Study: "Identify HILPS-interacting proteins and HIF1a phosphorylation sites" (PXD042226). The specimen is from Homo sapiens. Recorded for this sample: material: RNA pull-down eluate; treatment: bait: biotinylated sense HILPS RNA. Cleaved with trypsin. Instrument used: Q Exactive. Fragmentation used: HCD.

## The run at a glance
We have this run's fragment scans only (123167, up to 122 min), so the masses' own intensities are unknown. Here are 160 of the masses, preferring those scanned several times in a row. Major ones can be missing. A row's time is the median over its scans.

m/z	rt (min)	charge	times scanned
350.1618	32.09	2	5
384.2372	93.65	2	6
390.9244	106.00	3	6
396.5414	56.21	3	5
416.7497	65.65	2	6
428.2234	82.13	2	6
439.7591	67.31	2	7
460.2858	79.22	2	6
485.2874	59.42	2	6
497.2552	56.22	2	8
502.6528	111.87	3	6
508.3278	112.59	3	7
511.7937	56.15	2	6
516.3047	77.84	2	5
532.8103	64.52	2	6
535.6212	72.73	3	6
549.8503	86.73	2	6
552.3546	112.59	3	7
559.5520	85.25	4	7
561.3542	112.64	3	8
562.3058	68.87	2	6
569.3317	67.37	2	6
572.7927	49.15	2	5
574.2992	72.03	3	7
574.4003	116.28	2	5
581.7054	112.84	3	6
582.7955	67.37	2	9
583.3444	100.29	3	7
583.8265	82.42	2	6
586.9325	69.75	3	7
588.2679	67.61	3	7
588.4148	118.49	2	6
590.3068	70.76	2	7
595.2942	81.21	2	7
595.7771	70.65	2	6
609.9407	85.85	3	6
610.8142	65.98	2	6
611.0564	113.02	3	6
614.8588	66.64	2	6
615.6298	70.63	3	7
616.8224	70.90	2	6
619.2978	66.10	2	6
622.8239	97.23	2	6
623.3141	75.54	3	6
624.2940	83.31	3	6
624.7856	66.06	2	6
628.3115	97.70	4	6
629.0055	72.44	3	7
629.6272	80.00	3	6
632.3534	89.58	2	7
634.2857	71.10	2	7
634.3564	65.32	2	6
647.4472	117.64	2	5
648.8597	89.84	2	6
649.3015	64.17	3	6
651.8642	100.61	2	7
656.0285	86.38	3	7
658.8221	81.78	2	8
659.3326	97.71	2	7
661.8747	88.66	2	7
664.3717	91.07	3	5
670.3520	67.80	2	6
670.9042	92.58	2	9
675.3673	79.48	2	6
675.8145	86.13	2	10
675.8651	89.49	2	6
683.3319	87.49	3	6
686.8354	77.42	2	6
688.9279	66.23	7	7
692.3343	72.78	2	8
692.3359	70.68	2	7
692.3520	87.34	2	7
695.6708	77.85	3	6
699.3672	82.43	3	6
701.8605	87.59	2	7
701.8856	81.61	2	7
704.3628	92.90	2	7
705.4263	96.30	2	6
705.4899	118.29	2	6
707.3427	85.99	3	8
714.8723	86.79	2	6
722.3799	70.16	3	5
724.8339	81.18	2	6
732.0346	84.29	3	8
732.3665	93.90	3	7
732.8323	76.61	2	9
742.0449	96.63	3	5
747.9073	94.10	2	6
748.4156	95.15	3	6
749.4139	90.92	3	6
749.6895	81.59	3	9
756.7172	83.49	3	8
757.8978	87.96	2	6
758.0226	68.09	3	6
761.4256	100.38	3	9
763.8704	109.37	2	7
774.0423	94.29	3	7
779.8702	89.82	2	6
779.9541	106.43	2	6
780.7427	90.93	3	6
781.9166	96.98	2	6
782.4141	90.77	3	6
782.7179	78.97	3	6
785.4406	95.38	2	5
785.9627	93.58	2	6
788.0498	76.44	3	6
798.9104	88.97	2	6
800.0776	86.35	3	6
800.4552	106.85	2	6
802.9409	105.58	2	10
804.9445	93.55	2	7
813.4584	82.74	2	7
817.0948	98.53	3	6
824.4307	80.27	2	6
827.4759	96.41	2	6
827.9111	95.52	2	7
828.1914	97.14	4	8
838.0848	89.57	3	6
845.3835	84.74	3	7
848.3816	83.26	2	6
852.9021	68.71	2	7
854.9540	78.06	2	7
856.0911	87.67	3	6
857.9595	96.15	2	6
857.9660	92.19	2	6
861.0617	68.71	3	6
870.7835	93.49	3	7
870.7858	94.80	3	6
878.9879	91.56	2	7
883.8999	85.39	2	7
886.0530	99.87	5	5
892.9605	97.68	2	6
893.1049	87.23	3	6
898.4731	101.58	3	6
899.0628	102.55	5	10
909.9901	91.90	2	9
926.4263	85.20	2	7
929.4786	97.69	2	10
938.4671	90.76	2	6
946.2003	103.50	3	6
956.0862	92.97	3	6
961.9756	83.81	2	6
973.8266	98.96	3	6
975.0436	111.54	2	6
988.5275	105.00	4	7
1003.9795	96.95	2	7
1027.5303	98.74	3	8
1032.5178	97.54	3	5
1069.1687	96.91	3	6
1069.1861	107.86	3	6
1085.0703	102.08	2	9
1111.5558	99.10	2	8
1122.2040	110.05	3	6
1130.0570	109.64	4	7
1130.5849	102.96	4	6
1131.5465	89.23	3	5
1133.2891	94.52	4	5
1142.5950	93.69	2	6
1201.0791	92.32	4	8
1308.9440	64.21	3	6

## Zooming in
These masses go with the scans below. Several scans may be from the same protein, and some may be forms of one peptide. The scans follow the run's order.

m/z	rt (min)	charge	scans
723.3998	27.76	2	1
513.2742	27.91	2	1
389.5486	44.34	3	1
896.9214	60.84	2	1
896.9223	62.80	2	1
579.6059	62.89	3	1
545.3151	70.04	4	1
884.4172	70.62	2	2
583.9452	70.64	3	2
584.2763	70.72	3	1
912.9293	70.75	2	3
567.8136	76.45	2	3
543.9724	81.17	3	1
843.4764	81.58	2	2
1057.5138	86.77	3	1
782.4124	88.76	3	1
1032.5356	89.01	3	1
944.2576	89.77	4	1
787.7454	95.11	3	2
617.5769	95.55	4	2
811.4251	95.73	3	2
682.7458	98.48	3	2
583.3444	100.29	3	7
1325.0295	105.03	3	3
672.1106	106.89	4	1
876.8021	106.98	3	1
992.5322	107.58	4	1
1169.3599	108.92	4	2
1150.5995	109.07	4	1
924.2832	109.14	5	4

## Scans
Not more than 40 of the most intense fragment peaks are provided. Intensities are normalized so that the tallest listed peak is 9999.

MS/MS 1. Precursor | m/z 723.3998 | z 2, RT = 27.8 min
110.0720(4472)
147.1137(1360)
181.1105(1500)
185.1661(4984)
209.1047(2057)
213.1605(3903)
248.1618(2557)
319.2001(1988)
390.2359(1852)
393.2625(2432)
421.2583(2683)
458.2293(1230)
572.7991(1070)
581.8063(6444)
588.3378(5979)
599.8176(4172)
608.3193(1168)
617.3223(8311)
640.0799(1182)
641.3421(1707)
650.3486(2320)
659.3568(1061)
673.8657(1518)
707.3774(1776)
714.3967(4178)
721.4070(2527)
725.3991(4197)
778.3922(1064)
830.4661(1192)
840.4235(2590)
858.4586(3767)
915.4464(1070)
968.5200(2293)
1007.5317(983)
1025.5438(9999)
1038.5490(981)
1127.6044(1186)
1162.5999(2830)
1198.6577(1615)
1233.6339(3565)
Annotated peaks:
immonium H	110.0720
y1	147.1137
int(AH-CO)	181.1105
a2	185.1661
int(AH)	209.1047
b2	213.1605
y2	248.1618
y3	319.2001
y4	390.2359
a4	393.2625
b4	421.2583
y11-H2O²⁺	572.7991
y11²⁺	581.8063
y6	588.3378
b12²⁺	599.8176
y12-H2O²⁺	608.3193
y12²⁺	617.3223
b13-H2O²⁺	641.3421
b13²⁺	650.3486
y13²⁺	673.8657
y7-H2O	707.3774
precursor-H2O²⁺	714.3967
b7	721.4070
y7	725.3991
a8	830.4661
y8	840.4235
b8	858.4586
y9	968.5200
y10-H2O	1007.5317
y10	1025.5438
b10-H2O	1038.5490
b11	1127.6044
y11	1162.5999
y12	1233.6339
Assignment: VIAHGKDHPTAATK (very strong)

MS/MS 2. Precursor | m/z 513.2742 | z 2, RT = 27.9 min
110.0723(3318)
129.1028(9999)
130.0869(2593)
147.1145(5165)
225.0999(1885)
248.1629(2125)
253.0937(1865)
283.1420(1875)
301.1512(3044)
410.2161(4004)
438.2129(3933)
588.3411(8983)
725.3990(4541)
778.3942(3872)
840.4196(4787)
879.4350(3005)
Compared with scan 1, the neutral mass is about 420.25 Da lighter. Recurring here: scan 1's y1, y2, y6, y7 and y8. Moved by the same mass: that scan's b7 to 301.1512 (b3 here), b8 to 438.2129 (b4 here).
Annotated peaks:
immonium H	110.0723
y1-H2O	129.1028
y1-NH3	130.0869
y1	147.1145
int(DH-CO)	225.0999
y2	248.1629
int(DH)	253.0937
b3-H2O	283.1420
b3	301.1512
a4	410.2161
b4	438.2129
y6	588.3411
y7	725.3990
b8	778.3942
y8	840.4196
b9	879.4350
Assignment: GKDHPTAATK (very strong)

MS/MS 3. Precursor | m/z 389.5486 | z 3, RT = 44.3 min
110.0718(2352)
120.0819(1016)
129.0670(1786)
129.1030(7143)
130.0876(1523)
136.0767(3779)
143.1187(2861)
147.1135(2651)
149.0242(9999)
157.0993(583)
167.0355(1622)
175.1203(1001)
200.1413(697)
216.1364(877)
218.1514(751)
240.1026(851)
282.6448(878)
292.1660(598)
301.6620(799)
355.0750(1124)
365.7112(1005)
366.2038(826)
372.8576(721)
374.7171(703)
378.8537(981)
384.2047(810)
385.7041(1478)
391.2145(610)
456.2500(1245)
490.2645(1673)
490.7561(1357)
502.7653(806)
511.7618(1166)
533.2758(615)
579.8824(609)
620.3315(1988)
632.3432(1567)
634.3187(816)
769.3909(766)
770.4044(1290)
Annotated peaks: none made
Assignment: none found

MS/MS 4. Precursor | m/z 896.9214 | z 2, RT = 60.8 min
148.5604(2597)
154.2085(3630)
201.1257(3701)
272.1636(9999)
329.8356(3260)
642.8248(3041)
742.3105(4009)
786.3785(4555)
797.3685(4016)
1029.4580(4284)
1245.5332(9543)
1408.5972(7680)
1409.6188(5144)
Annotated peaks:
b2	201.1257
b3	272.1636
y6	786.3785
y8	1029.4580
y10	1245.5332
y11	1408.5972
Assignment: TVAIYSEQDTGQMH[Carbamidomethyl]R (very weak); TVAIYSEQDTGQM[Carbamidomethyl]HR (very weak)
Same sequence; the site is what is uncertain.

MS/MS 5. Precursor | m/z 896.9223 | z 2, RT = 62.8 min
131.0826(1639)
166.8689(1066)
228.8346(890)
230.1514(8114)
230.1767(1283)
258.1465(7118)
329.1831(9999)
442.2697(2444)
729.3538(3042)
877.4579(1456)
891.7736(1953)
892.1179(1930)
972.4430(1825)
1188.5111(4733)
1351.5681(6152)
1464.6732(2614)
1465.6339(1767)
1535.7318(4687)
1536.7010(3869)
Annotated peaks:
a1	131.0826
a2	230.1514
b2	258.1465
b3	329.1831
b4	442.2697
y6	729.3538
y8	972.4430
y10	1188.5111
y11	1351.5681
y12	1464.6732
y13	1535.7318
Assignment: [Carbamidomethyl]-TVAIYSEQDTGQMHR (very weak)

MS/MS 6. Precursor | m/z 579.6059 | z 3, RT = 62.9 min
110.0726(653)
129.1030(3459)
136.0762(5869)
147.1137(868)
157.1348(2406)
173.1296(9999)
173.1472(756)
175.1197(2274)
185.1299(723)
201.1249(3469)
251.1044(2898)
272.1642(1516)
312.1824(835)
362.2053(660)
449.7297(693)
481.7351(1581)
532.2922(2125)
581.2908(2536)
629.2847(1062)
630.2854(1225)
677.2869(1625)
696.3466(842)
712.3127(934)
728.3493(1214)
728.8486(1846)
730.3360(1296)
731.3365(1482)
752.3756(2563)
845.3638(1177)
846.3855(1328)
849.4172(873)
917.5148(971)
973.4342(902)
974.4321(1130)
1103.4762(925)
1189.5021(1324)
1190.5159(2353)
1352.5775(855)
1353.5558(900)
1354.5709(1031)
Annotated peaks:
immonium H	110.0726
immonium Y	136.0762
int(AI-CO)	157.1348
a2	173.1296
y1	175.1197
int(AI)	185.1299
b2	201.1249
int(YS)	251.1044
b3	272.1642
y2	312.1824
y5	629.2847
y6-H2O	712.3127
y6	730.3360
y7	845.3638
y8	973.4342
y10	1189.5021
y11	1352.5775
Assignment: TVAIYSEQDTGQ[Deamidated]MHR (strong)

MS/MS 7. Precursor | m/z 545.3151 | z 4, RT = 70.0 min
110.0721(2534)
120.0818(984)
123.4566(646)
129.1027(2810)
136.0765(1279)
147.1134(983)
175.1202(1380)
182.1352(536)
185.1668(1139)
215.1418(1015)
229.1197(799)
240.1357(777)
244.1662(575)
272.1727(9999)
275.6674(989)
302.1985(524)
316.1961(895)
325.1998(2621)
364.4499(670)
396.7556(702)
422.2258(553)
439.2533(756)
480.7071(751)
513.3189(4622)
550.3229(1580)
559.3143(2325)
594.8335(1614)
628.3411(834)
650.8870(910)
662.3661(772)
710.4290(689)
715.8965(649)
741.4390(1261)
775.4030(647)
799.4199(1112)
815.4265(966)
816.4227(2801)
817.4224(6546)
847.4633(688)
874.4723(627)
Annotated peaks:
immonium H	110.0721
y1	175.1202
int(APA)	240.1357
b4²⁺	275.6674
b5-H2O²⁺	316.1961
b5²⁺	325.1998
b3	422.2258
b7²⁺	439.2533
y4	513.3189
b4	550.3229
y10²⁺	559.3143
y11²⁺	594.8335
y5	628.3411
b12²⁺	650.8870
y13²⁺	715.8965
y6	741.4390
Assignment: RHQKVVEIAPAAHLDPQLR (very strong)

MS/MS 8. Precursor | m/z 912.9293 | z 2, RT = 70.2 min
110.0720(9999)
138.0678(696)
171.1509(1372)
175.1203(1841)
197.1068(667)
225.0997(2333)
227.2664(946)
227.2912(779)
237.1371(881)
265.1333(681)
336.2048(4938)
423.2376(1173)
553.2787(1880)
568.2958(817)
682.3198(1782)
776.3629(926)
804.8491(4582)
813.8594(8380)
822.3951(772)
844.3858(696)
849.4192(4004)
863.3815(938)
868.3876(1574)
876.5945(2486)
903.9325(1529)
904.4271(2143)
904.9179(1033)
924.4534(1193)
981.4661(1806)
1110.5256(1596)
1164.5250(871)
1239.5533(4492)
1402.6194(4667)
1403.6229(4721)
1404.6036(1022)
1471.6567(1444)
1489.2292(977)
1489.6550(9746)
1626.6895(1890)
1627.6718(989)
Annotated peaks:
immonium H	110.0720
a2	171.1509
y1	175.1203
int(HS)	225.0997
int(VH)	237.1371
b3	336.2048
b4	423.2376
y4	553.2787
b5-H2O	568.2958
y5	682.3198
y12-H2O²⁺	804.8491
y12²⁺	813.8594
b7	844.3858
y13²⁺	863.3815
y6	868.3876
precursor-H2O²⁺	903.9325
precursor-NH3²⁺	904.4271
y7	981.4661
y8	1110.5256
y9	1239.5533
y10	1402.6194
y10+i	1403.6229
y11-H2O	1471.6567
y11	1489.6550
y12	1626.6895
Assignment: VVHSYEELE[Carbamidomethyl]ENYTR (moderate)

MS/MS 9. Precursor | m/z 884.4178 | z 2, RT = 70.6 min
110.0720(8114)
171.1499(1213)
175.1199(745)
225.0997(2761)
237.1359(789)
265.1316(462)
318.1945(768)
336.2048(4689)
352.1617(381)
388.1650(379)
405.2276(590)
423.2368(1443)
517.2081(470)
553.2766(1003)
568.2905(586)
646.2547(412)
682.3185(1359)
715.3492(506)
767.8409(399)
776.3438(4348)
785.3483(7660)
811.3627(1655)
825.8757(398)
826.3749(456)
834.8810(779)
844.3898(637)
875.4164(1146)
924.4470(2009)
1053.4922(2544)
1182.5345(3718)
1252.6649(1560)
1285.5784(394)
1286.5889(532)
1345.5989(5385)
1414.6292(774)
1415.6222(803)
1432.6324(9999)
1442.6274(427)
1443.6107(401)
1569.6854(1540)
Annotated peaks:
immonium H	110.0720
a2	171.1499
y1	175.1199
int(HS)	225.0997
int(VH)	237.1359
b3-H2O	318.1945
b3	336.2048
int(HSY)	388.1650
b4-H2O	405.2276
b4	423.2368
int(HSYE)	517.2081
y4	553.2766
b5-H2O	568.2905
y5	682.3185
b6	715.3492
y12-H2O²⁺	776.3438
y12²⁺	785.3483
y6	811.3627
y13-H2O²⁺	825.8757
b7-H2O	826.3749
y13²⁺	834.8810
b7	844.3898
precursor-H2O²⁺	875.4164
y7	924.4470
y8	1053.4922
y9	1182.5345
y10	1345.5989
y11-H2O	1414.6292
y11-H2O+i	1415.6222
y11	1432.6324
y12	1569.6854
Assignment: VVHSYEELEENYTR (very strong)

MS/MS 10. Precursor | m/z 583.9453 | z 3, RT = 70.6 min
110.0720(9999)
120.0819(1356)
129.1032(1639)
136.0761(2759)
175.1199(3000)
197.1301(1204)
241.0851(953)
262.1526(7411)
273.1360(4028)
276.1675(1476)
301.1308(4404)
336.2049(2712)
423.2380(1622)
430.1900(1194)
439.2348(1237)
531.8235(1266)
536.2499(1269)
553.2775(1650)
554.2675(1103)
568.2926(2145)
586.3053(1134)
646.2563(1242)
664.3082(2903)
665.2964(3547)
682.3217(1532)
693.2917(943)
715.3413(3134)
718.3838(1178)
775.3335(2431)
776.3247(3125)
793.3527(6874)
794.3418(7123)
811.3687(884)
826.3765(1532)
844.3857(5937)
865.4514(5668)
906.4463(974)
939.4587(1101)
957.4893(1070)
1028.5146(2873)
Annotated peaks: none made
Assignment: no peptide assigned

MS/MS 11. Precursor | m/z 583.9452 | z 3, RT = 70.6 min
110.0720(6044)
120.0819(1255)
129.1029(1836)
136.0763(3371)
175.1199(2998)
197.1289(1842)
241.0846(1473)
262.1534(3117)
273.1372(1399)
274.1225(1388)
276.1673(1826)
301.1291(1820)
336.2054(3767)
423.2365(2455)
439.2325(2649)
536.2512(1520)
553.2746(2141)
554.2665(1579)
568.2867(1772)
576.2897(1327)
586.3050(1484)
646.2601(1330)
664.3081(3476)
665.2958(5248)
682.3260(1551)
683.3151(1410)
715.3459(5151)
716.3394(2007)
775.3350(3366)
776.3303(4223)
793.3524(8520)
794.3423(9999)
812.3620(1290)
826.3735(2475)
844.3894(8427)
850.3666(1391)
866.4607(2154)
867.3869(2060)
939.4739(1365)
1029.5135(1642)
Annotated peaks:
immonium H	110.0720
immonium Y	136.0763
y1	175.1199
int(EE[Dehydrated])	241.0846
y2	276.1673
b3	336.2054
b4	423.2365
y3	439.2325
y4-NH3	536.2512
y4	553.2746
b5-H2O	568.2867
b5	586.3050
y5	664.3081
b6	715.3459
y6-H2O	775.3350
y6	793.3524
b7-H2O	826.3735
b7	844.3894
Assignment: VVHSYEELEE[Dehydrated]NYTR (weak); VVHSYEELE[Dehydrated]ENYTR (weak)
Same sequence; the site is what is uncertain.

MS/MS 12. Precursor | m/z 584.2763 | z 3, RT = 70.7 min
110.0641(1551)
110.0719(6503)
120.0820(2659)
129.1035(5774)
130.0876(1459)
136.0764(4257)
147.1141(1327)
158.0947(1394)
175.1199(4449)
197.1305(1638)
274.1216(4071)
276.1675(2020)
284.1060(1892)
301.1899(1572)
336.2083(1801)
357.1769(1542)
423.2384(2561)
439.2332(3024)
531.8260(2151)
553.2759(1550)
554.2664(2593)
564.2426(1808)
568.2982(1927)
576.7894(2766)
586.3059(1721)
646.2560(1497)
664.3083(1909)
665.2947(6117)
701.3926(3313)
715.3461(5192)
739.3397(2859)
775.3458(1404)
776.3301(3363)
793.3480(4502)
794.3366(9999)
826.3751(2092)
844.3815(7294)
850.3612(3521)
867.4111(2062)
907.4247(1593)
Annotated peaks: none made
Assignment: unidentified

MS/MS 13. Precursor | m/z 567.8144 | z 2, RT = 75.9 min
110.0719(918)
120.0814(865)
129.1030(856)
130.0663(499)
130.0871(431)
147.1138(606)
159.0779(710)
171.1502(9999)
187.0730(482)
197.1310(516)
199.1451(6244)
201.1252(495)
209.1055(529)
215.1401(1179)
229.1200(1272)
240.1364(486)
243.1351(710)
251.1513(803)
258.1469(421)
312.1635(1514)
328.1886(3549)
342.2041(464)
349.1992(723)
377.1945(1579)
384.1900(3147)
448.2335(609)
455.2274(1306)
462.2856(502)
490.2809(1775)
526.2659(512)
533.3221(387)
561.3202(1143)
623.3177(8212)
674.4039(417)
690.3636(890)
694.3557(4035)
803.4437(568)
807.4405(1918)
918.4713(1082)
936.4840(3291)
Annotated peaks:
immonium H	110.0719
a2	171.1502
b2	199.1451
int(AH)	209.1055
int(EI-CO)	215.1401
y2-H2O	229.1200
int(APA)	240.1364
int(EI)	243.1351
int(HL)	251.1513
y6²⁺	312.1635
b3	328.1886
int(VEI)	342.2041
int(PAAH)	377.1945
y3	384.1900
y4	455.2274
int(PAAHL)	490.2809
y5	526.2659
y6	623.3177
y7	694.3557
y8	807.4405
y9-H2O	918.4713
y9	936.4840
Assignment: VVEIAPAAHLD (very strong)

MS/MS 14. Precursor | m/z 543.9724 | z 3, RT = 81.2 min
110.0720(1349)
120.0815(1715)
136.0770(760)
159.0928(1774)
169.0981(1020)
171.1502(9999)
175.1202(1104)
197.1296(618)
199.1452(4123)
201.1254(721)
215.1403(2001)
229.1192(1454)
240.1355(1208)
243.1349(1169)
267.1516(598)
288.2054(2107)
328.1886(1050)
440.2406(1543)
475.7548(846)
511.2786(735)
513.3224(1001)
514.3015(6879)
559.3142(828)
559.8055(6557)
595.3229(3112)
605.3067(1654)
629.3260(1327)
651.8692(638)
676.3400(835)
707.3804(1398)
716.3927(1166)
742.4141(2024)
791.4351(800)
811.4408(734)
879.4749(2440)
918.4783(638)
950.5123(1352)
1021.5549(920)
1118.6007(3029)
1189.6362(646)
Relative to scan 13, this peptide measures about 495.28 Da heavier. Recurring here: scan 13's b2 and b3. Shifted by that mass, divided by the ion's charge: that scan's y3 to 879.4749 (y7 here), y4 to 950.5123 (y8 here), y5 to 1021.5549 (y9 here), y6 to 1118.6007 (y10 here), y6²⁺ to 559.8055 (y10²⁺ here).
Annotated peaks:
immonium H	110.0720
int(AP)	169.0981
a2	171.1502
y1	175.1202
b2	199.1452
int(VE-CO)	201.1254
int(EI-CO)	215.1403
int(VE)	229.1192
int(APA)	240.1355
int(EI)	243.1349
y2	288.2054
b3	328.1886
y7²⁺	440.2406
y8²⁺	475.7548
y9²⁺	511.2786
y4	514.3015
y10²⁺	559.8055
y11²⁺	595.3229
int(PAAHLD)	605.3067
y5	629.3260
y12²⁺	651.8692
y13-H2O²⁺	707.3804
y13²⁺	716.3927
y6	742.4141
y7	879.4749
y8	950.5123
y9	1021.5549
y10	1118.6007
y11	1189.6362
Assignment: VVEIAPAAHLDPQ[Deamidated]LR (very strong)

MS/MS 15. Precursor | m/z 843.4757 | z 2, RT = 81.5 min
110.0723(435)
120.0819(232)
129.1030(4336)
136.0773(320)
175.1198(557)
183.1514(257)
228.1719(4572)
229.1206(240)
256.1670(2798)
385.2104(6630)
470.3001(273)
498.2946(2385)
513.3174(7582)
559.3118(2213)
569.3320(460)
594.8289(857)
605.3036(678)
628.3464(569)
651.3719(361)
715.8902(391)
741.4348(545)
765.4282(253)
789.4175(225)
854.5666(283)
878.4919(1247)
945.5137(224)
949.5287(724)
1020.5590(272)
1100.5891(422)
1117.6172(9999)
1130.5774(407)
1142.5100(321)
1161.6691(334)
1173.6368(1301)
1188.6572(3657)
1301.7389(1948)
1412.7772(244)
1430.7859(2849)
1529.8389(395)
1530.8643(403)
Relative to scan 7, this peptide measures about 492.29 Da lighter. The peaks in common include scan 7's y1, y4, y5, y6, y10²⁺, y11²⁺ and y13²⁺.
Annotated peaks:
immonium H	110.0723
a1	129.1030
y1	175.1198
a2	228.1719
int(VE)	229.1206
b2	256.1670
b3	385.2104
a4	470.3001
b4	498.2946
y4	513.3174
y10²⁺	559.3118
b5	569.3320
y11²⁺	594.8289
int(PAAHLD)	605.3036
y5	628.3464
y12²⁺	651.3719
y13²⁺	715.8902
y6	741.4348
y14²⁺	765.4282
y7	878.4919
b9	945.5137
y8	949.5287
y9	1020.5590
y10-NH3	1100.5891
y10	1117.6172
b11	1173.6368
y11	1188.6572
y12	1301.7389
y13-H2O	1412.7772
y13	1430.7859
y14	1529.8389
Assignment: [Carbamidomethyl]-VVEIAPAAHLDPQLR (moderate)

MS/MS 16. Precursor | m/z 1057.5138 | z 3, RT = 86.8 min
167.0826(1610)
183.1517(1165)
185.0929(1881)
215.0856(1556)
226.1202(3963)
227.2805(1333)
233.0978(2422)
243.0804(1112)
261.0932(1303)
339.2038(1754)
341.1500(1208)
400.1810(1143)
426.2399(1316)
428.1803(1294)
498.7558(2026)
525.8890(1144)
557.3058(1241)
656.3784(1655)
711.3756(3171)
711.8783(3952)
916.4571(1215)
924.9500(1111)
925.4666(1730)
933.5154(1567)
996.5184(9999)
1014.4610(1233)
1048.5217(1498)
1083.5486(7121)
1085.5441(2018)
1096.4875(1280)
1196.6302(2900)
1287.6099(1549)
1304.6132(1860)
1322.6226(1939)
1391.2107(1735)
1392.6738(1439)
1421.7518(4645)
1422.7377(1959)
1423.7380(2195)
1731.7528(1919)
Annotated peaks:
int(SP-H2O)	167.0826
int(SP)	185.0929
int(QP)	226.1202
a2	233.0978
b2-H2O	243.0804
b2	261.0932
int(PQL)	339.2038
int(PNE)	341.1500
int(SPQL)	426.2399
int(PNES)	428.1803
y9²⁺	498.7558
y5	557.3058
y6	656.3784
y13²⁺	711.3756
y13²⁺+i	711.8783
y17-NH3²⁺	916.4571
y17²⁺	924.9500
y9	996.5184
y10	1083.5486
y11	1196.6302
b11-H2O	1304.6132
b11	1322.6226
y25²⁺	1391.2107
y13	1421.7518
Assignment: EMEPLGWIHTQPNESPQLSPQDVTTHAK (strong)

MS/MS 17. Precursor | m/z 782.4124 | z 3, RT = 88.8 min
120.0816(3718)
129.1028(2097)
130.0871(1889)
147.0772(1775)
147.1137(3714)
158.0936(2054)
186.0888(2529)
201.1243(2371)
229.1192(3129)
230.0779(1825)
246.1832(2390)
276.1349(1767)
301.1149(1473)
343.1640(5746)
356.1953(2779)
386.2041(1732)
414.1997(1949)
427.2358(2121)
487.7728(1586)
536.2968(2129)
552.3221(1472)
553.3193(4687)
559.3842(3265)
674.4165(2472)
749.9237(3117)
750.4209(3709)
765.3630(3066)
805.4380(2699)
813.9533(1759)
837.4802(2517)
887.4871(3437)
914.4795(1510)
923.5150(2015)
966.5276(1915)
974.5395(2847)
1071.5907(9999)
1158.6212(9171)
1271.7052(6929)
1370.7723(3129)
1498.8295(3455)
Annotated peaks:
immonium F	120.0816
y1-H2O	129.1028
y1-NH3	130.0871
y1	147.1137
int(NA-CO)	158.0936
int(NA)	186.0888
a2	201.1243
b2	229.1192
int(DN)	230.0779
y2	246.1832
int(FQ)	276.1349
int(DNA)	301.1149
b3	343.1640
int(QGAV)	356.1953
a4	386.2041
b4	414.1997
y8²⁺	487.7728
y9²⁺	536.2968
y5	559.3842
y6	674.4165
y14²⁺	749.9237
y14²⁺+i	750.4209
y15-NH3²⁺	805.4380
y15²⁺	813.9533
y7	837.4802
y16²⁺	887.4871
y17-NH3²⁺	914.4795
y18²⁺	966.5276
y8	974.5395
y9	1071.5907
y10	1158.6212
y11	1271.7052
y12	1370.7723
y14	1498.8295
Assignment: LDNASAFQGAVISPHYDSLLVK (very strong)

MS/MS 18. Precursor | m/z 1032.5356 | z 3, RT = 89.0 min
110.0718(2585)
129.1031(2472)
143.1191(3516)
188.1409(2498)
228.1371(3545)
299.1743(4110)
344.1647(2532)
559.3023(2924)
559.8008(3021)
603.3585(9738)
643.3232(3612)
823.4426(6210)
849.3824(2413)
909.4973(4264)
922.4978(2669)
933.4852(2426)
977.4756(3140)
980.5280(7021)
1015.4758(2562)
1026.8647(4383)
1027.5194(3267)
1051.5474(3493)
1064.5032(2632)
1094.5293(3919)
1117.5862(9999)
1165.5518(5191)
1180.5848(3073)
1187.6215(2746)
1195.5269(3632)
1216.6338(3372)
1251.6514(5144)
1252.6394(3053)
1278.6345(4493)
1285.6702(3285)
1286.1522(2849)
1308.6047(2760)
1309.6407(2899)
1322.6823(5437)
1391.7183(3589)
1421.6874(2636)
Annotated peaks:
immonium H	110.0718
a1	143.1191
b2	299.1743
y10²⁺	559.3023
y10²⁺+i	559.8008
y8	909.4973
y9	980.5280
precursor-NH3³⁺	1026.8647
b9	1094.5293
y10	1117.5862
y11	1216.6338
Assignment: [Carbamidomethyl]-LQVEHTVTEEITDVDLVHAQIHVAEGR (very weak)

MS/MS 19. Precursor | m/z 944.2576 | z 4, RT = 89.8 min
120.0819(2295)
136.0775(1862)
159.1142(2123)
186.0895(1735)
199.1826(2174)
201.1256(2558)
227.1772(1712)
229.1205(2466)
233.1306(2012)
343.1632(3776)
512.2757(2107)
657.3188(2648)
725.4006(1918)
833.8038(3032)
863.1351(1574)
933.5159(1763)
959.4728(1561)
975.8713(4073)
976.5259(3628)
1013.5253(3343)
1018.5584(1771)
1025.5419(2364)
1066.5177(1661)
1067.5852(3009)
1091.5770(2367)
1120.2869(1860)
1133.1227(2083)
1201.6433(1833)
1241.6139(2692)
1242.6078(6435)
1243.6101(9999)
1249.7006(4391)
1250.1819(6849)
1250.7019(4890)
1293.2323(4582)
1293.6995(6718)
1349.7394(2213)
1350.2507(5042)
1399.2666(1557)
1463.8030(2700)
Annotated peaks:
immonium F	120.0819
immonium Y	136.0775
a2	201.1256
b2	229.1205
b3	343.1632
y7	725.4006
y28³⁺	975.8713
y29³⁺	1018.5584
y10	1025.5419
y30³⁺	1067.5852
y32³⁺	1120.2869
y23²⁺	1249.7006
y25²⁺	1349.7394
y25²⁺+i	1350.2507
y26²⁺	1399.2666
Assignment: LDNASAFQGAVISPHYDSLLVKVIAHGKDHPTAATK selected as M+2 (strong)

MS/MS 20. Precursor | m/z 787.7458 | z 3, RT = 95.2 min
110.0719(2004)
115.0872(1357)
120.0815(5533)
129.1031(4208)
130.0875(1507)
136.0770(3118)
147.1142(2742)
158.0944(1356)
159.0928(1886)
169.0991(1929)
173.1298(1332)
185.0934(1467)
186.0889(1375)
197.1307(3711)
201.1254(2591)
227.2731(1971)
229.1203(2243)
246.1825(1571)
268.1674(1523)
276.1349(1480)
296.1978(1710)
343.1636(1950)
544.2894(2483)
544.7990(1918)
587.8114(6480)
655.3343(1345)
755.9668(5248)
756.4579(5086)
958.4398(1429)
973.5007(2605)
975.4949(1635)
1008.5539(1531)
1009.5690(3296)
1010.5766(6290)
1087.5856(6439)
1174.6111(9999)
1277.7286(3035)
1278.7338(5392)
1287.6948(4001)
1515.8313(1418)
Annotated peaks:
immonium H	110.0719
immonium F	120.0815
y1-H2O	129.1031
y1-NH3	130.0875
immonium Y	136.0770
y1	147.1142
int(NA-CO)	158.0944
int(SP)	185.0934
int(NA)	186.0889
a2	201.1254
b2	229.1203
y2	246.1825
int(FQ)	276.1349
b3	343.1636
y9²⁺	544.2894
y10²⁺	587.8114
b10-NH3	958.4398
y8-NH3	973.5007
y9	1087.5856
y10	1174.6111
y11	1287.6948
Assignment: LDNASAFQGAVISPH[Oxidation]YDSLLVK (very weak); LDNASAFQGAVISP[Oxidation]HYDSLLVK (very weak)
Same sequence; the site is what is uncertain.

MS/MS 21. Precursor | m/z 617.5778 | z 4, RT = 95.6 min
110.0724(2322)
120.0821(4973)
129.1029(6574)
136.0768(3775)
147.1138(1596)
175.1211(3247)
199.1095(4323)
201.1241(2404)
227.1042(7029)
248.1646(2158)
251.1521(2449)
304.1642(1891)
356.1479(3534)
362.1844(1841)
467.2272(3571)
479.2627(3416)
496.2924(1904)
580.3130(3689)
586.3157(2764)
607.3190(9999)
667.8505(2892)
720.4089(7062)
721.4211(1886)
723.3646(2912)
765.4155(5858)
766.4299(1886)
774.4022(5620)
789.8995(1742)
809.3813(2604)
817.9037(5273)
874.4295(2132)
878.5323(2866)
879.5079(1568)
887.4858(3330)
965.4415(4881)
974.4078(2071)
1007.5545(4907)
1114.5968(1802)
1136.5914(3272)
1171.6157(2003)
Annotated peaks:
immonium H	110.0724
immonium Y	136.0768
y1	175.1211
b2	251.1521
y2	304.1642
b3-H2O	362.1844
y3	467.2272
b4	479.2627
y4	580.3130
y9²⁺	586.3157
b5	607.3190
y10²⁺	667.8505
b6	720.4089
y11-NH3²⁺	723.3646
y5	774.4022
y13-NH3²⁺	809.3813
y13²⁺	817.9037
y14²⁺	874.4295
y6	887.4858
y8	1114.5968
y9	1171.6157
Assignment: HIEVQILGDQYGNILH[Carbamidomethyl]LYER (strong)

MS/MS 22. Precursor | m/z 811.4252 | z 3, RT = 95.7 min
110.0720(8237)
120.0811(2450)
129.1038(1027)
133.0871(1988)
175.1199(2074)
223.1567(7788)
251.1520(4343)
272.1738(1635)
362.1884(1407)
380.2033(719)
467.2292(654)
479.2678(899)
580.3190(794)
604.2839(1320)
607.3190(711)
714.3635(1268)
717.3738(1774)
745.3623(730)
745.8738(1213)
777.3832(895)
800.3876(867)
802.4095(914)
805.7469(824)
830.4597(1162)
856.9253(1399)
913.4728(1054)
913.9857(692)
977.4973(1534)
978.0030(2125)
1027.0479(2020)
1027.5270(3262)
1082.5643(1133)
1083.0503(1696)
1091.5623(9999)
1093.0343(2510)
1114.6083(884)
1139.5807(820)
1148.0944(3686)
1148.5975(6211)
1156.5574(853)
Relative to scan 21, the neutral mass is about 35.03 Da lighter. The peaks in common include scan 21's b2, b4, b5, y1, y3 and y4. Moved by the same mass, divided by the ion's charge: that scan's y13²⁺ to 800.3876, y14²⁺ to 856.9253.
Annotated peaks:
immonium H	110.0720
y1	175.1199
a2	223.1567
b2	251.1520
b3-H2O	362.1884
y3	467.2292
b4	479.2678
y4	580.3190
b5	607.3190
y5	717.3738
b13²⁺	745.3623
y13²⁺	800.3876
precursor-NH3³⁺	805.7469
y6	830.4597
y14²⁺	856.9253
y15²⁺	913.4728
y16²⁺	977.4973
y16²⁺+i	978.0030
y17²⁺	1027.0479
b9	1027.5270
y18-H2O²⁺	1082.5643
y18-NH3²⁺	1083.0503
y18²⁺	1091.5623
y9	1114.6083
y19-NH3²⁺	1139.5807
y19²⁺	1148.0944
y19²⁺+i	1148.5975
Assignment: HIEVQILGDQYGNILHLYER with a sodium ion in place of a proton (+21.982 Da); the site is not settled (strong)

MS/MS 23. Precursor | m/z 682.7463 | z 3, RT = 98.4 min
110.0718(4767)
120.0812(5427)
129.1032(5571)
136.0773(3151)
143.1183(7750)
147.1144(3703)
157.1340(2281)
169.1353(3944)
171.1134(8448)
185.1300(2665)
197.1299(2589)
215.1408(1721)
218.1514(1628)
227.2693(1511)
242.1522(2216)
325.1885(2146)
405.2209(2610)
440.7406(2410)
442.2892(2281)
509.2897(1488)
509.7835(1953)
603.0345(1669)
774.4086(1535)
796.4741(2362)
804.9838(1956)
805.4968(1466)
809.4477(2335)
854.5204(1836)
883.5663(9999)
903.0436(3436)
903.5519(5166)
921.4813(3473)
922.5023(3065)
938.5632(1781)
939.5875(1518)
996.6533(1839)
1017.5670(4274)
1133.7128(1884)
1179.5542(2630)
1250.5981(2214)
Annotated peaks:
immonium H	110.0718
y1-H2O	129.1032
immonium Y	136.0773
a2	143.1183
y1	147.1144
int(PV-CO)	169.1353
b2	171.1134
int(PV)	197.1299
y2	218.1514
b3	242.1522
int(PVQ)	325.1885
y8²⁺	442.2892
y14-NH3²⁺	796.4741
y14²⁺	804.9838
y15²⁺	854.5204
y8	883.5663
y16²⁺	903.0436
y16²⁺+i	903.5519
y17²⁺	938.5632
y9	996.6533
y10	1133.7128
Assignment: GLAPVQAYLHIPDIIKVAK (very strong)
Likely also present: IAEEFEVELER (2+), giving b2 185.1300, y6 774.4086, y7 921.4813, y9 1179.5542, y10 1250.5981

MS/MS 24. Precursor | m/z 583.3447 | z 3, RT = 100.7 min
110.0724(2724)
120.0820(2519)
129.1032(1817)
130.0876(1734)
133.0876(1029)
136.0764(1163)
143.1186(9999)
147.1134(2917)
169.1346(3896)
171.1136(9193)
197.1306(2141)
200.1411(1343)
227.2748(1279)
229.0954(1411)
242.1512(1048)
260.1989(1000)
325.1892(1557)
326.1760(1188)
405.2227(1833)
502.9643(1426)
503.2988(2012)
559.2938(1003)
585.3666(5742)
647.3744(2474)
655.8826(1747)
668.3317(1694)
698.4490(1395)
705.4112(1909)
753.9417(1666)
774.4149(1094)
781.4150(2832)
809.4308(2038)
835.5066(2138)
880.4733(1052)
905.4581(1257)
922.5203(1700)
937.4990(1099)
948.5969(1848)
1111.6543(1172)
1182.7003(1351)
Against scan 23, this peptide measures about 298.20 Da lighter. Shared peaks include that scan's b2, b3 and y1. Shifted by that mass, divided by the ion's charge: scan 23's y8 to 585.3666 (y5 here), y9 to 698.4490 (y6 here), y10 to 835.5066 (y7 here), y14²⁺ to 655.8826 (y11²⁺ here), y15²⁺ to 705.4112 (y12²⁺ here).
Annotated peaks:
immonium H	110.0724
y1-H2O	129.1032
y1-NH3	130.0876
immonium Y	136.0764
a2	143.1186
y1	147.1134
int(PV-CO)	169.1346
b2	171.1136
int(PV)	197.1306
b3	242.1512
y2	260.1989
int(PVQ)	325.1892
y13³⁺	502.9643
y13³⁺+i	503.2988
int(PVQAY)	559.2938
y5	585.3666
y11-NH3²⁺	647.3744
y11²⁺	655.8826
y6	698.4490
y12²⁺	705.4112
y13²⁺	753.9417
y7	835.5066
y8	948.5969
y9	1111.6543
y10	1182.7003
Assignment: GLAPVQAYLHIPDIIK (very strong)

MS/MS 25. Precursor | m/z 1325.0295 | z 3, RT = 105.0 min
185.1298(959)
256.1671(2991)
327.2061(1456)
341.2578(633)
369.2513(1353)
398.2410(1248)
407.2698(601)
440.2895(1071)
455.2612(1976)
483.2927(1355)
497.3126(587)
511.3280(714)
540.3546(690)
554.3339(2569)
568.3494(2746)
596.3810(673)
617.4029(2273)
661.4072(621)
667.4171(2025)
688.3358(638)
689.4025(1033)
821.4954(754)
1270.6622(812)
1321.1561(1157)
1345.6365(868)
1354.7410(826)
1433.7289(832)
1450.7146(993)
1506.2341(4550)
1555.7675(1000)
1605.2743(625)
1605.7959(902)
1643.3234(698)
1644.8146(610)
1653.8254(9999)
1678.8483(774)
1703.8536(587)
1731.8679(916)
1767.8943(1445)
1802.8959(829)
Annotated peaks:
b2	185.1298
b3	256.1671
int(AIAA)	327.2061
a4	341.2578
b4	369.2513
y3	407.2698
b5	440.2895
b6	511.3280
a7	540.3546
b7	568.3494
y5	617.4029
b8	667.4171
y7	821.4954
b26²⁺	1270.6622
b15	1354.7410
y12	1433.7289
y27²⁺	1506.2341
y28²⁺	1555.7675
y30-H2O²⁺	1644.8146
y30²⁺	1653.8254
b33²⁺	1678.8483
y32²⁺	1731.8679
y34²⁺	1802.8959
Assignment: AIAIAAGVPVVPGTDAPITSLHEAHEFSNTYGFPIIFK with a sodium ion in place of a proton (+21.982 Da) (unlocalised) (weak)

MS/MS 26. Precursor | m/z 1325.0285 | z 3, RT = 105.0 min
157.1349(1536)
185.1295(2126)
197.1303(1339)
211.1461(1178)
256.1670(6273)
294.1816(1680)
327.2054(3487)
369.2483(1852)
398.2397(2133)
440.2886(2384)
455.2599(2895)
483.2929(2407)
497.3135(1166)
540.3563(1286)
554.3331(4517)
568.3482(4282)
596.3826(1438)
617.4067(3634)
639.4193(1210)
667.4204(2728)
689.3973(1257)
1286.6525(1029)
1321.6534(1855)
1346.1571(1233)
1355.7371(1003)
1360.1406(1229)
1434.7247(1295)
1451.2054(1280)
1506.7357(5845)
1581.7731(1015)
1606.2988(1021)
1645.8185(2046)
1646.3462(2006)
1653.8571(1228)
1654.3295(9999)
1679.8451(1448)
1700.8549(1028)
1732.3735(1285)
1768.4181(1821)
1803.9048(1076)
Annotated peaks:
a2	157.1349
b2	185.1295
b3	256.1670
y2	294.1816
int(AIAA)	327.2054
b4	369.2483
b5	440.2886
a7	540.3563
b7	568.3482
y5	617.4067
a8	639.4193
b8	667.4204
y30²⁺	1653.8571
Assignment: AIAIAAGVPVVPGTDAPITSLHEAHEFSNTYGFPIIFK + a sodium ion in place of a proton (+21.982 Da) (site open) (weak)

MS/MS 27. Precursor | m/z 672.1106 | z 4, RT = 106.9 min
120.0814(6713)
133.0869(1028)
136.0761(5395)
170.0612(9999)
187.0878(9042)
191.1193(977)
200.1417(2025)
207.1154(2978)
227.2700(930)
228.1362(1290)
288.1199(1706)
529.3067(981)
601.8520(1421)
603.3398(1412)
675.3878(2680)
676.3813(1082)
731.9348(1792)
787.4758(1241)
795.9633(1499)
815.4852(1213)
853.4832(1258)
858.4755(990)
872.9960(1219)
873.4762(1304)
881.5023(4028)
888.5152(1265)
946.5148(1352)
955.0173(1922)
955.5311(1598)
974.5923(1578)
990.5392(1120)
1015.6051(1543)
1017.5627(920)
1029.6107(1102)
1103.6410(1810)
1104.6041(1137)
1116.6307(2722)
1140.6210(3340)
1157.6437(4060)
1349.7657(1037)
Annotated peaks:
immonium F	120.0814
immonium Y	136.0761
a2	207.1154
int(SEA)	288.1199
y4	529.3067
y9²⁺	601.8520
y10²⁺	675.3878
y11²⁺	731.9348
y13²⁺	795.9633
y15-NH3²⁺	872.9960
y15²⁺	881.5023
y16-NH3²⁺	946.5148
y16²⁺	955.0173
y7	974.5923
y17²⁺	990.5392
y18-NH3²⁺	1017.5627
y8	1103.6410
y10	1349.7657
Assignment: AYSEALAAFGNGALFVEK[Carbamidomethyl]FIEKPR (very weak)

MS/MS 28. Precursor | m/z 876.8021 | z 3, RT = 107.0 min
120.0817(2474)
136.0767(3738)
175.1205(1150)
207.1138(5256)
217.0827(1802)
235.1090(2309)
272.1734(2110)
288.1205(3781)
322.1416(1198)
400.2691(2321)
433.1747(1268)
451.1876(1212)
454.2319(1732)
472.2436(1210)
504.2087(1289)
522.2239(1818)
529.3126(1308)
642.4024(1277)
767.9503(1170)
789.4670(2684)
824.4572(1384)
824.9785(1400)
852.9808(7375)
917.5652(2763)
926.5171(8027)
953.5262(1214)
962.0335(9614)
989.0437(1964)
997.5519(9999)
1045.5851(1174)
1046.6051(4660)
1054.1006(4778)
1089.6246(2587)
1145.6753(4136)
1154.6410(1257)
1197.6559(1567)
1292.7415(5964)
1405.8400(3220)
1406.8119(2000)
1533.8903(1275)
Annotated peaks:
immonium F	120.0817
immonium Y	136.0767
y1	175.1205
a2	207.1138
int(SE)	217.0827
b2	235.1090
y2	272.1734
int(SEA)	288.1205
b3	322.1416
y3	400.2691
b4-H2O	433.1747
b4	451.1876
b5-H2O	504.2087
b5	522.2239
y4	529.3126
y5	642.4024
y6	789.4670
y15²⁺	852.9808
y7	917.5652
y16²⁺	926.5171
y17-NH3²⁺	953.5262
y17²⁺	962.0335
y18-NH3²⁺	989.0437
y18²⁺	997.5519
y19-NH3²⁺	1045.5851
y8	1046.6051
y19²⁺	1054.1006
y20²⁺	1089.6246
y9	1145.6753
y22²⁺	1197.6559
y10	1292.7415
y11	1405.8400
y13	1533.8903
Assignment: AYSEALAAFGNGALFVEKFIEKPR (very strong)

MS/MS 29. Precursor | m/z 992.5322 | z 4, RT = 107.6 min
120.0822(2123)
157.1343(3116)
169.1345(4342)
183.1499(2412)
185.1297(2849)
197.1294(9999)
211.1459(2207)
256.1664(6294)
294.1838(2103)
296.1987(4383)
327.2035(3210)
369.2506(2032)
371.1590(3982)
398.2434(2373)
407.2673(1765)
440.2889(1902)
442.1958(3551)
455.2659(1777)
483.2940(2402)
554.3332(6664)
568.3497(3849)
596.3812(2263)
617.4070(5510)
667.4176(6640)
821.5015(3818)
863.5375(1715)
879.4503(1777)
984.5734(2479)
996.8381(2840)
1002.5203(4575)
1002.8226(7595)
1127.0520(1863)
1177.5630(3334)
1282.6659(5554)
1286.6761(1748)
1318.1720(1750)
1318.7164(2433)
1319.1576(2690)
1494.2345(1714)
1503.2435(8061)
Annotated peaks:
immonium F	120.0822
a2	157.1343
int(VP-CO)	169.1345
int(PI-CO)	183.1499
b2	185.1297
int(VP)	197.1294
int(PI)	211.1459
b3	256.1664
y2	294.1838
int(VPV)	296.1987
int(AIAA)	327.2035
b4	369.2506
int(PGTD)	371.1590
y3	407.2673
b5	440.2889
int(PGTDA)	442.1958
b7	568.3497
y5	617.4070
b8	667.4176
y7	821.5015
b10	863.5375
y8	984.5734
y19²⁺	1127.0520
y22²⁺	1282.6659
y11	1286.6761
y23²⁺	1318.1720
y27-H2O²⁺	1494.2345
y27²⁺	1503.2435
Assignment: AIAIAAGVPVVPGTDAPITSLH[Oxidation]EAHEFSNTYGFPIIFK (very weak); AIAIAAGVPVVPGTDAPITSLHEAH[Oxidation]EFSNTYGFPIIFK (very weak)
Same sequence; the site is what is uncertain.

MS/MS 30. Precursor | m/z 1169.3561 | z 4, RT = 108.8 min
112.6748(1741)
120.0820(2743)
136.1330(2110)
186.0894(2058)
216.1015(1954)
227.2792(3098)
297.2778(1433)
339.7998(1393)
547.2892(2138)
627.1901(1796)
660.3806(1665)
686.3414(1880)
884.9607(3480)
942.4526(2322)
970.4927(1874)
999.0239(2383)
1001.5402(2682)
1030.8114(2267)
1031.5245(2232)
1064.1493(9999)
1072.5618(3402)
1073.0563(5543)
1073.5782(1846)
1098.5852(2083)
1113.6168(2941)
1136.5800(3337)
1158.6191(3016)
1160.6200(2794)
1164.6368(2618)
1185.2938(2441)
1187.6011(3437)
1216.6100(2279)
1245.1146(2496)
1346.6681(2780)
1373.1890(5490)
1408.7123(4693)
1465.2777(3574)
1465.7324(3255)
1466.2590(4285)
Annotated peaks:
immonium F	120.0820
b2	216.1015
b5	547.2892
b6	660.3806
y14²⁺	884.9607
y16²⁺	999.0239
b9	1001.5402
y17²⁺	1072.5618
y17²⁺+i	1073.0563
y18²⁺	1136.5800
y30³⁺	1187.6011
y23²⁺	1373.1890
y24²⁺	1408.7123
y25²⁺	1465.2777
Assignment: TNIAFLQNVLNNQQFLAGTVDTQFIDENPE[Carbamidomethyl]LFQLRPAQNR (very weak); TNIAFLQNVLNNQQFLAGTVDTQFIDE[Carbamidomethyl]NPELFQLRPAQNR (very weak)
Same sequence; the site is what is uncertain.

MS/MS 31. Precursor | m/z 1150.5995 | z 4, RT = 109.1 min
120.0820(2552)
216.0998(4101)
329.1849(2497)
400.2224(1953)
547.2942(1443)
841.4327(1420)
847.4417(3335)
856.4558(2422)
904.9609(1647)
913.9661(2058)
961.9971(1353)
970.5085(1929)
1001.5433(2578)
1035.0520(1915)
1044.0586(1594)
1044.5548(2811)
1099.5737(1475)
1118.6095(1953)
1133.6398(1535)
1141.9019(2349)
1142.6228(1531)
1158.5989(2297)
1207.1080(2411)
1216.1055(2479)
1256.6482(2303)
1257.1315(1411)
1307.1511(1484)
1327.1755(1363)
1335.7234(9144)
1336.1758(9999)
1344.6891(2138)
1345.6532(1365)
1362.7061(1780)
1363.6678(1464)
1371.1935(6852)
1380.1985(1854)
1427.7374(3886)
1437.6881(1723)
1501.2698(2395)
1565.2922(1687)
Annotated peaks: none made
Assignment: unassigned

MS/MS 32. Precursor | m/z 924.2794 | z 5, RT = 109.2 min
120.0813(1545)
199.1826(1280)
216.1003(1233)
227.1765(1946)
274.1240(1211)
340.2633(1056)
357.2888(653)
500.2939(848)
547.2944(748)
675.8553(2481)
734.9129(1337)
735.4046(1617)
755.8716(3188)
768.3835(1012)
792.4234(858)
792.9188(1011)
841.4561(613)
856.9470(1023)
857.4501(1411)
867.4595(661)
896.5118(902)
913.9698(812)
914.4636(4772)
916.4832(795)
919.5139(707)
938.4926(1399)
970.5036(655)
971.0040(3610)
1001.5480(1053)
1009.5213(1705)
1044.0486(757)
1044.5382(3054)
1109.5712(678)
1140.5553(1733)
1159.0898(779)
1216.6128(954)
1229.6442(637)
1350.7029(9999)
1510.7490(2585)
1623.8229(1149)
Annotated peaks:
immonium F	120.0813
b2	216.1003
b5	547.2944
y12²⁺	734.9129
y15²⁺	913.9698
b9	1001.5480
y17²⁺	1044.0486
Assignment: TNIAFLQNVLNNQQFLAGTVDTQFIDENPELFQLRPAQNR (weak)

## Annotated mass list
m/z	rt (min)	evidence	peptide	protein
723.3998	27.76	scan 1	VIAHGKDHPTAATK	PC
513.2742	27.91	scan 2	GKDHPTAATK	PC
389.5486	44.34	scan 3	no label	-
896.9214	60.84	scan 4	TVAIYSEQDTGQMH[Carbamidomethyl]R (only a guess)	PC, if the peptide is right
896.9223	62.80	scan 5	[Carbamidomethyl]-TVAIYSEQDTGQMHR (only a guess)	PC, if the peptide is right
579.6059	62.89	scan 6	TVAIYSEQDTGQ[Deamidated]MHR	PC
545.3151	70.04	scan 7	RHQKVVEIAPAAHLDPQLR	PC
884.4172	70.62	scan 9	VVHSYEELEENYTR	PC
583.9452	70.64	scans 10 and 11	VVHSYEELEE[Dehydrated]NYTR (site uncertain)	PC
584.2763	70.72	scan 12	no label	-
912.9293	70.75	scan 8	VVHSYEELE[Carbamidomethyl]ENYTR (uncertain)	PC, if the peptide is right
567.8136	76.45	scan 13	VVEIAPAAHLD	PC
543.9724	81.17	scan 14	VVEIAPAAHLDPQ[Deamidated]LR	PC
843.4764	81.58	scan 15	[Carbamidomethyl]-VVEIAPAAHLDPQLR (uncertain)	PC, if the peptide is right
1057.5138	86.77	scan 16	EMEPLGWIHTQPNESPQLSPQDVTTHAK	PRPF8
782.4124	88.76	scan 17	LDNASAFQGAVISPHYDSLLVK	PC
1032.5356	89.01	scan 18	[Carbamidomethyl]-LQVEHTVTEEITDVDLVHAQIHVAEGR (only a guess)	PC, if the peptide is right
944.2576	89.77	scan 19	LDNASAFQGAVISPHYDSLLVKVIAHGKDHPTAATK selected as M+2	PC
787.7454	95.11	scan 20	LDNASAFQGAVISPH[Oxidation]YDSLLVK (only a guess)	PC, if the peptide is right
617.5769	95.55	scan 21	HIEVQILGDQYGNILH[Carbamidomethyl]LYER	PC
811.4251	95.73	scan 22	HIEVQILGDQYGNILHLYER plus a sodium ion in place of a proton (+21.982 Da), site not determined	PC
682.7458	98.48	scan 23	GLAPVQAYLHIPDIIKVAK	PC
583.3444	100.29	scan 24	GLAPVQAYLHIPDIIK	PC
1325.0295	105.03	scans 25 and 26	AIAIAAGVPVVPGTDAPITSLHEAHEFSNTYGFPIIFK plus a sodium ion in place of a proton (+21.982 Da), site not determined (only a guess)	PC, if the peptide is right
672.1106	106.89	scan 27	AYSEALAAFGNGALFVEK[Carbamidomethyl]FIEKPR (only a guess)	PC, if the peptide is right
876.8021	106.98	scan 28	AYSEALAAFGNGALFVEKFIEKPR	PC
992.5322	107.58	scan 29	AIAIAAGVPVVPGTDAPITSLH[Oxidation]EAHEFSNTYGFPIIFK (only a guess)	PC, if the peptide is right
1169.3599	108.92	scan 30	TNIAFLQNVLNNQQFLAGTVDTQFIDENPE[Carbamidomethyl]LFQLRPAQNR (only a guess)	PC, if the peptide is right
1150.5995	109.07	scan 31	no label	-
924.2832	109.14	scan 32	TNIAFLQNVLNNQQFLAGTVDTQFIDENPELFQLRPAQNR (uncertain)	PC, if the peptide is right

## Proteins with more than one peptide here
- Scans 1, 2, 6, 7, 9, 11, 13, 14, 17, 19, 21, 22, 23, 24 and 28: 13 peptides of Pyruvate carboxylase, mitochondrial (PC, P11498). These scans cover residues 63-77, 89-107, 206-263, 270-288 and 407-442 of its 1178 residues. Scans 4, 5, 8, 15, 18, 20, 25, 26, 27, 29, 30 and 32 may belong here too.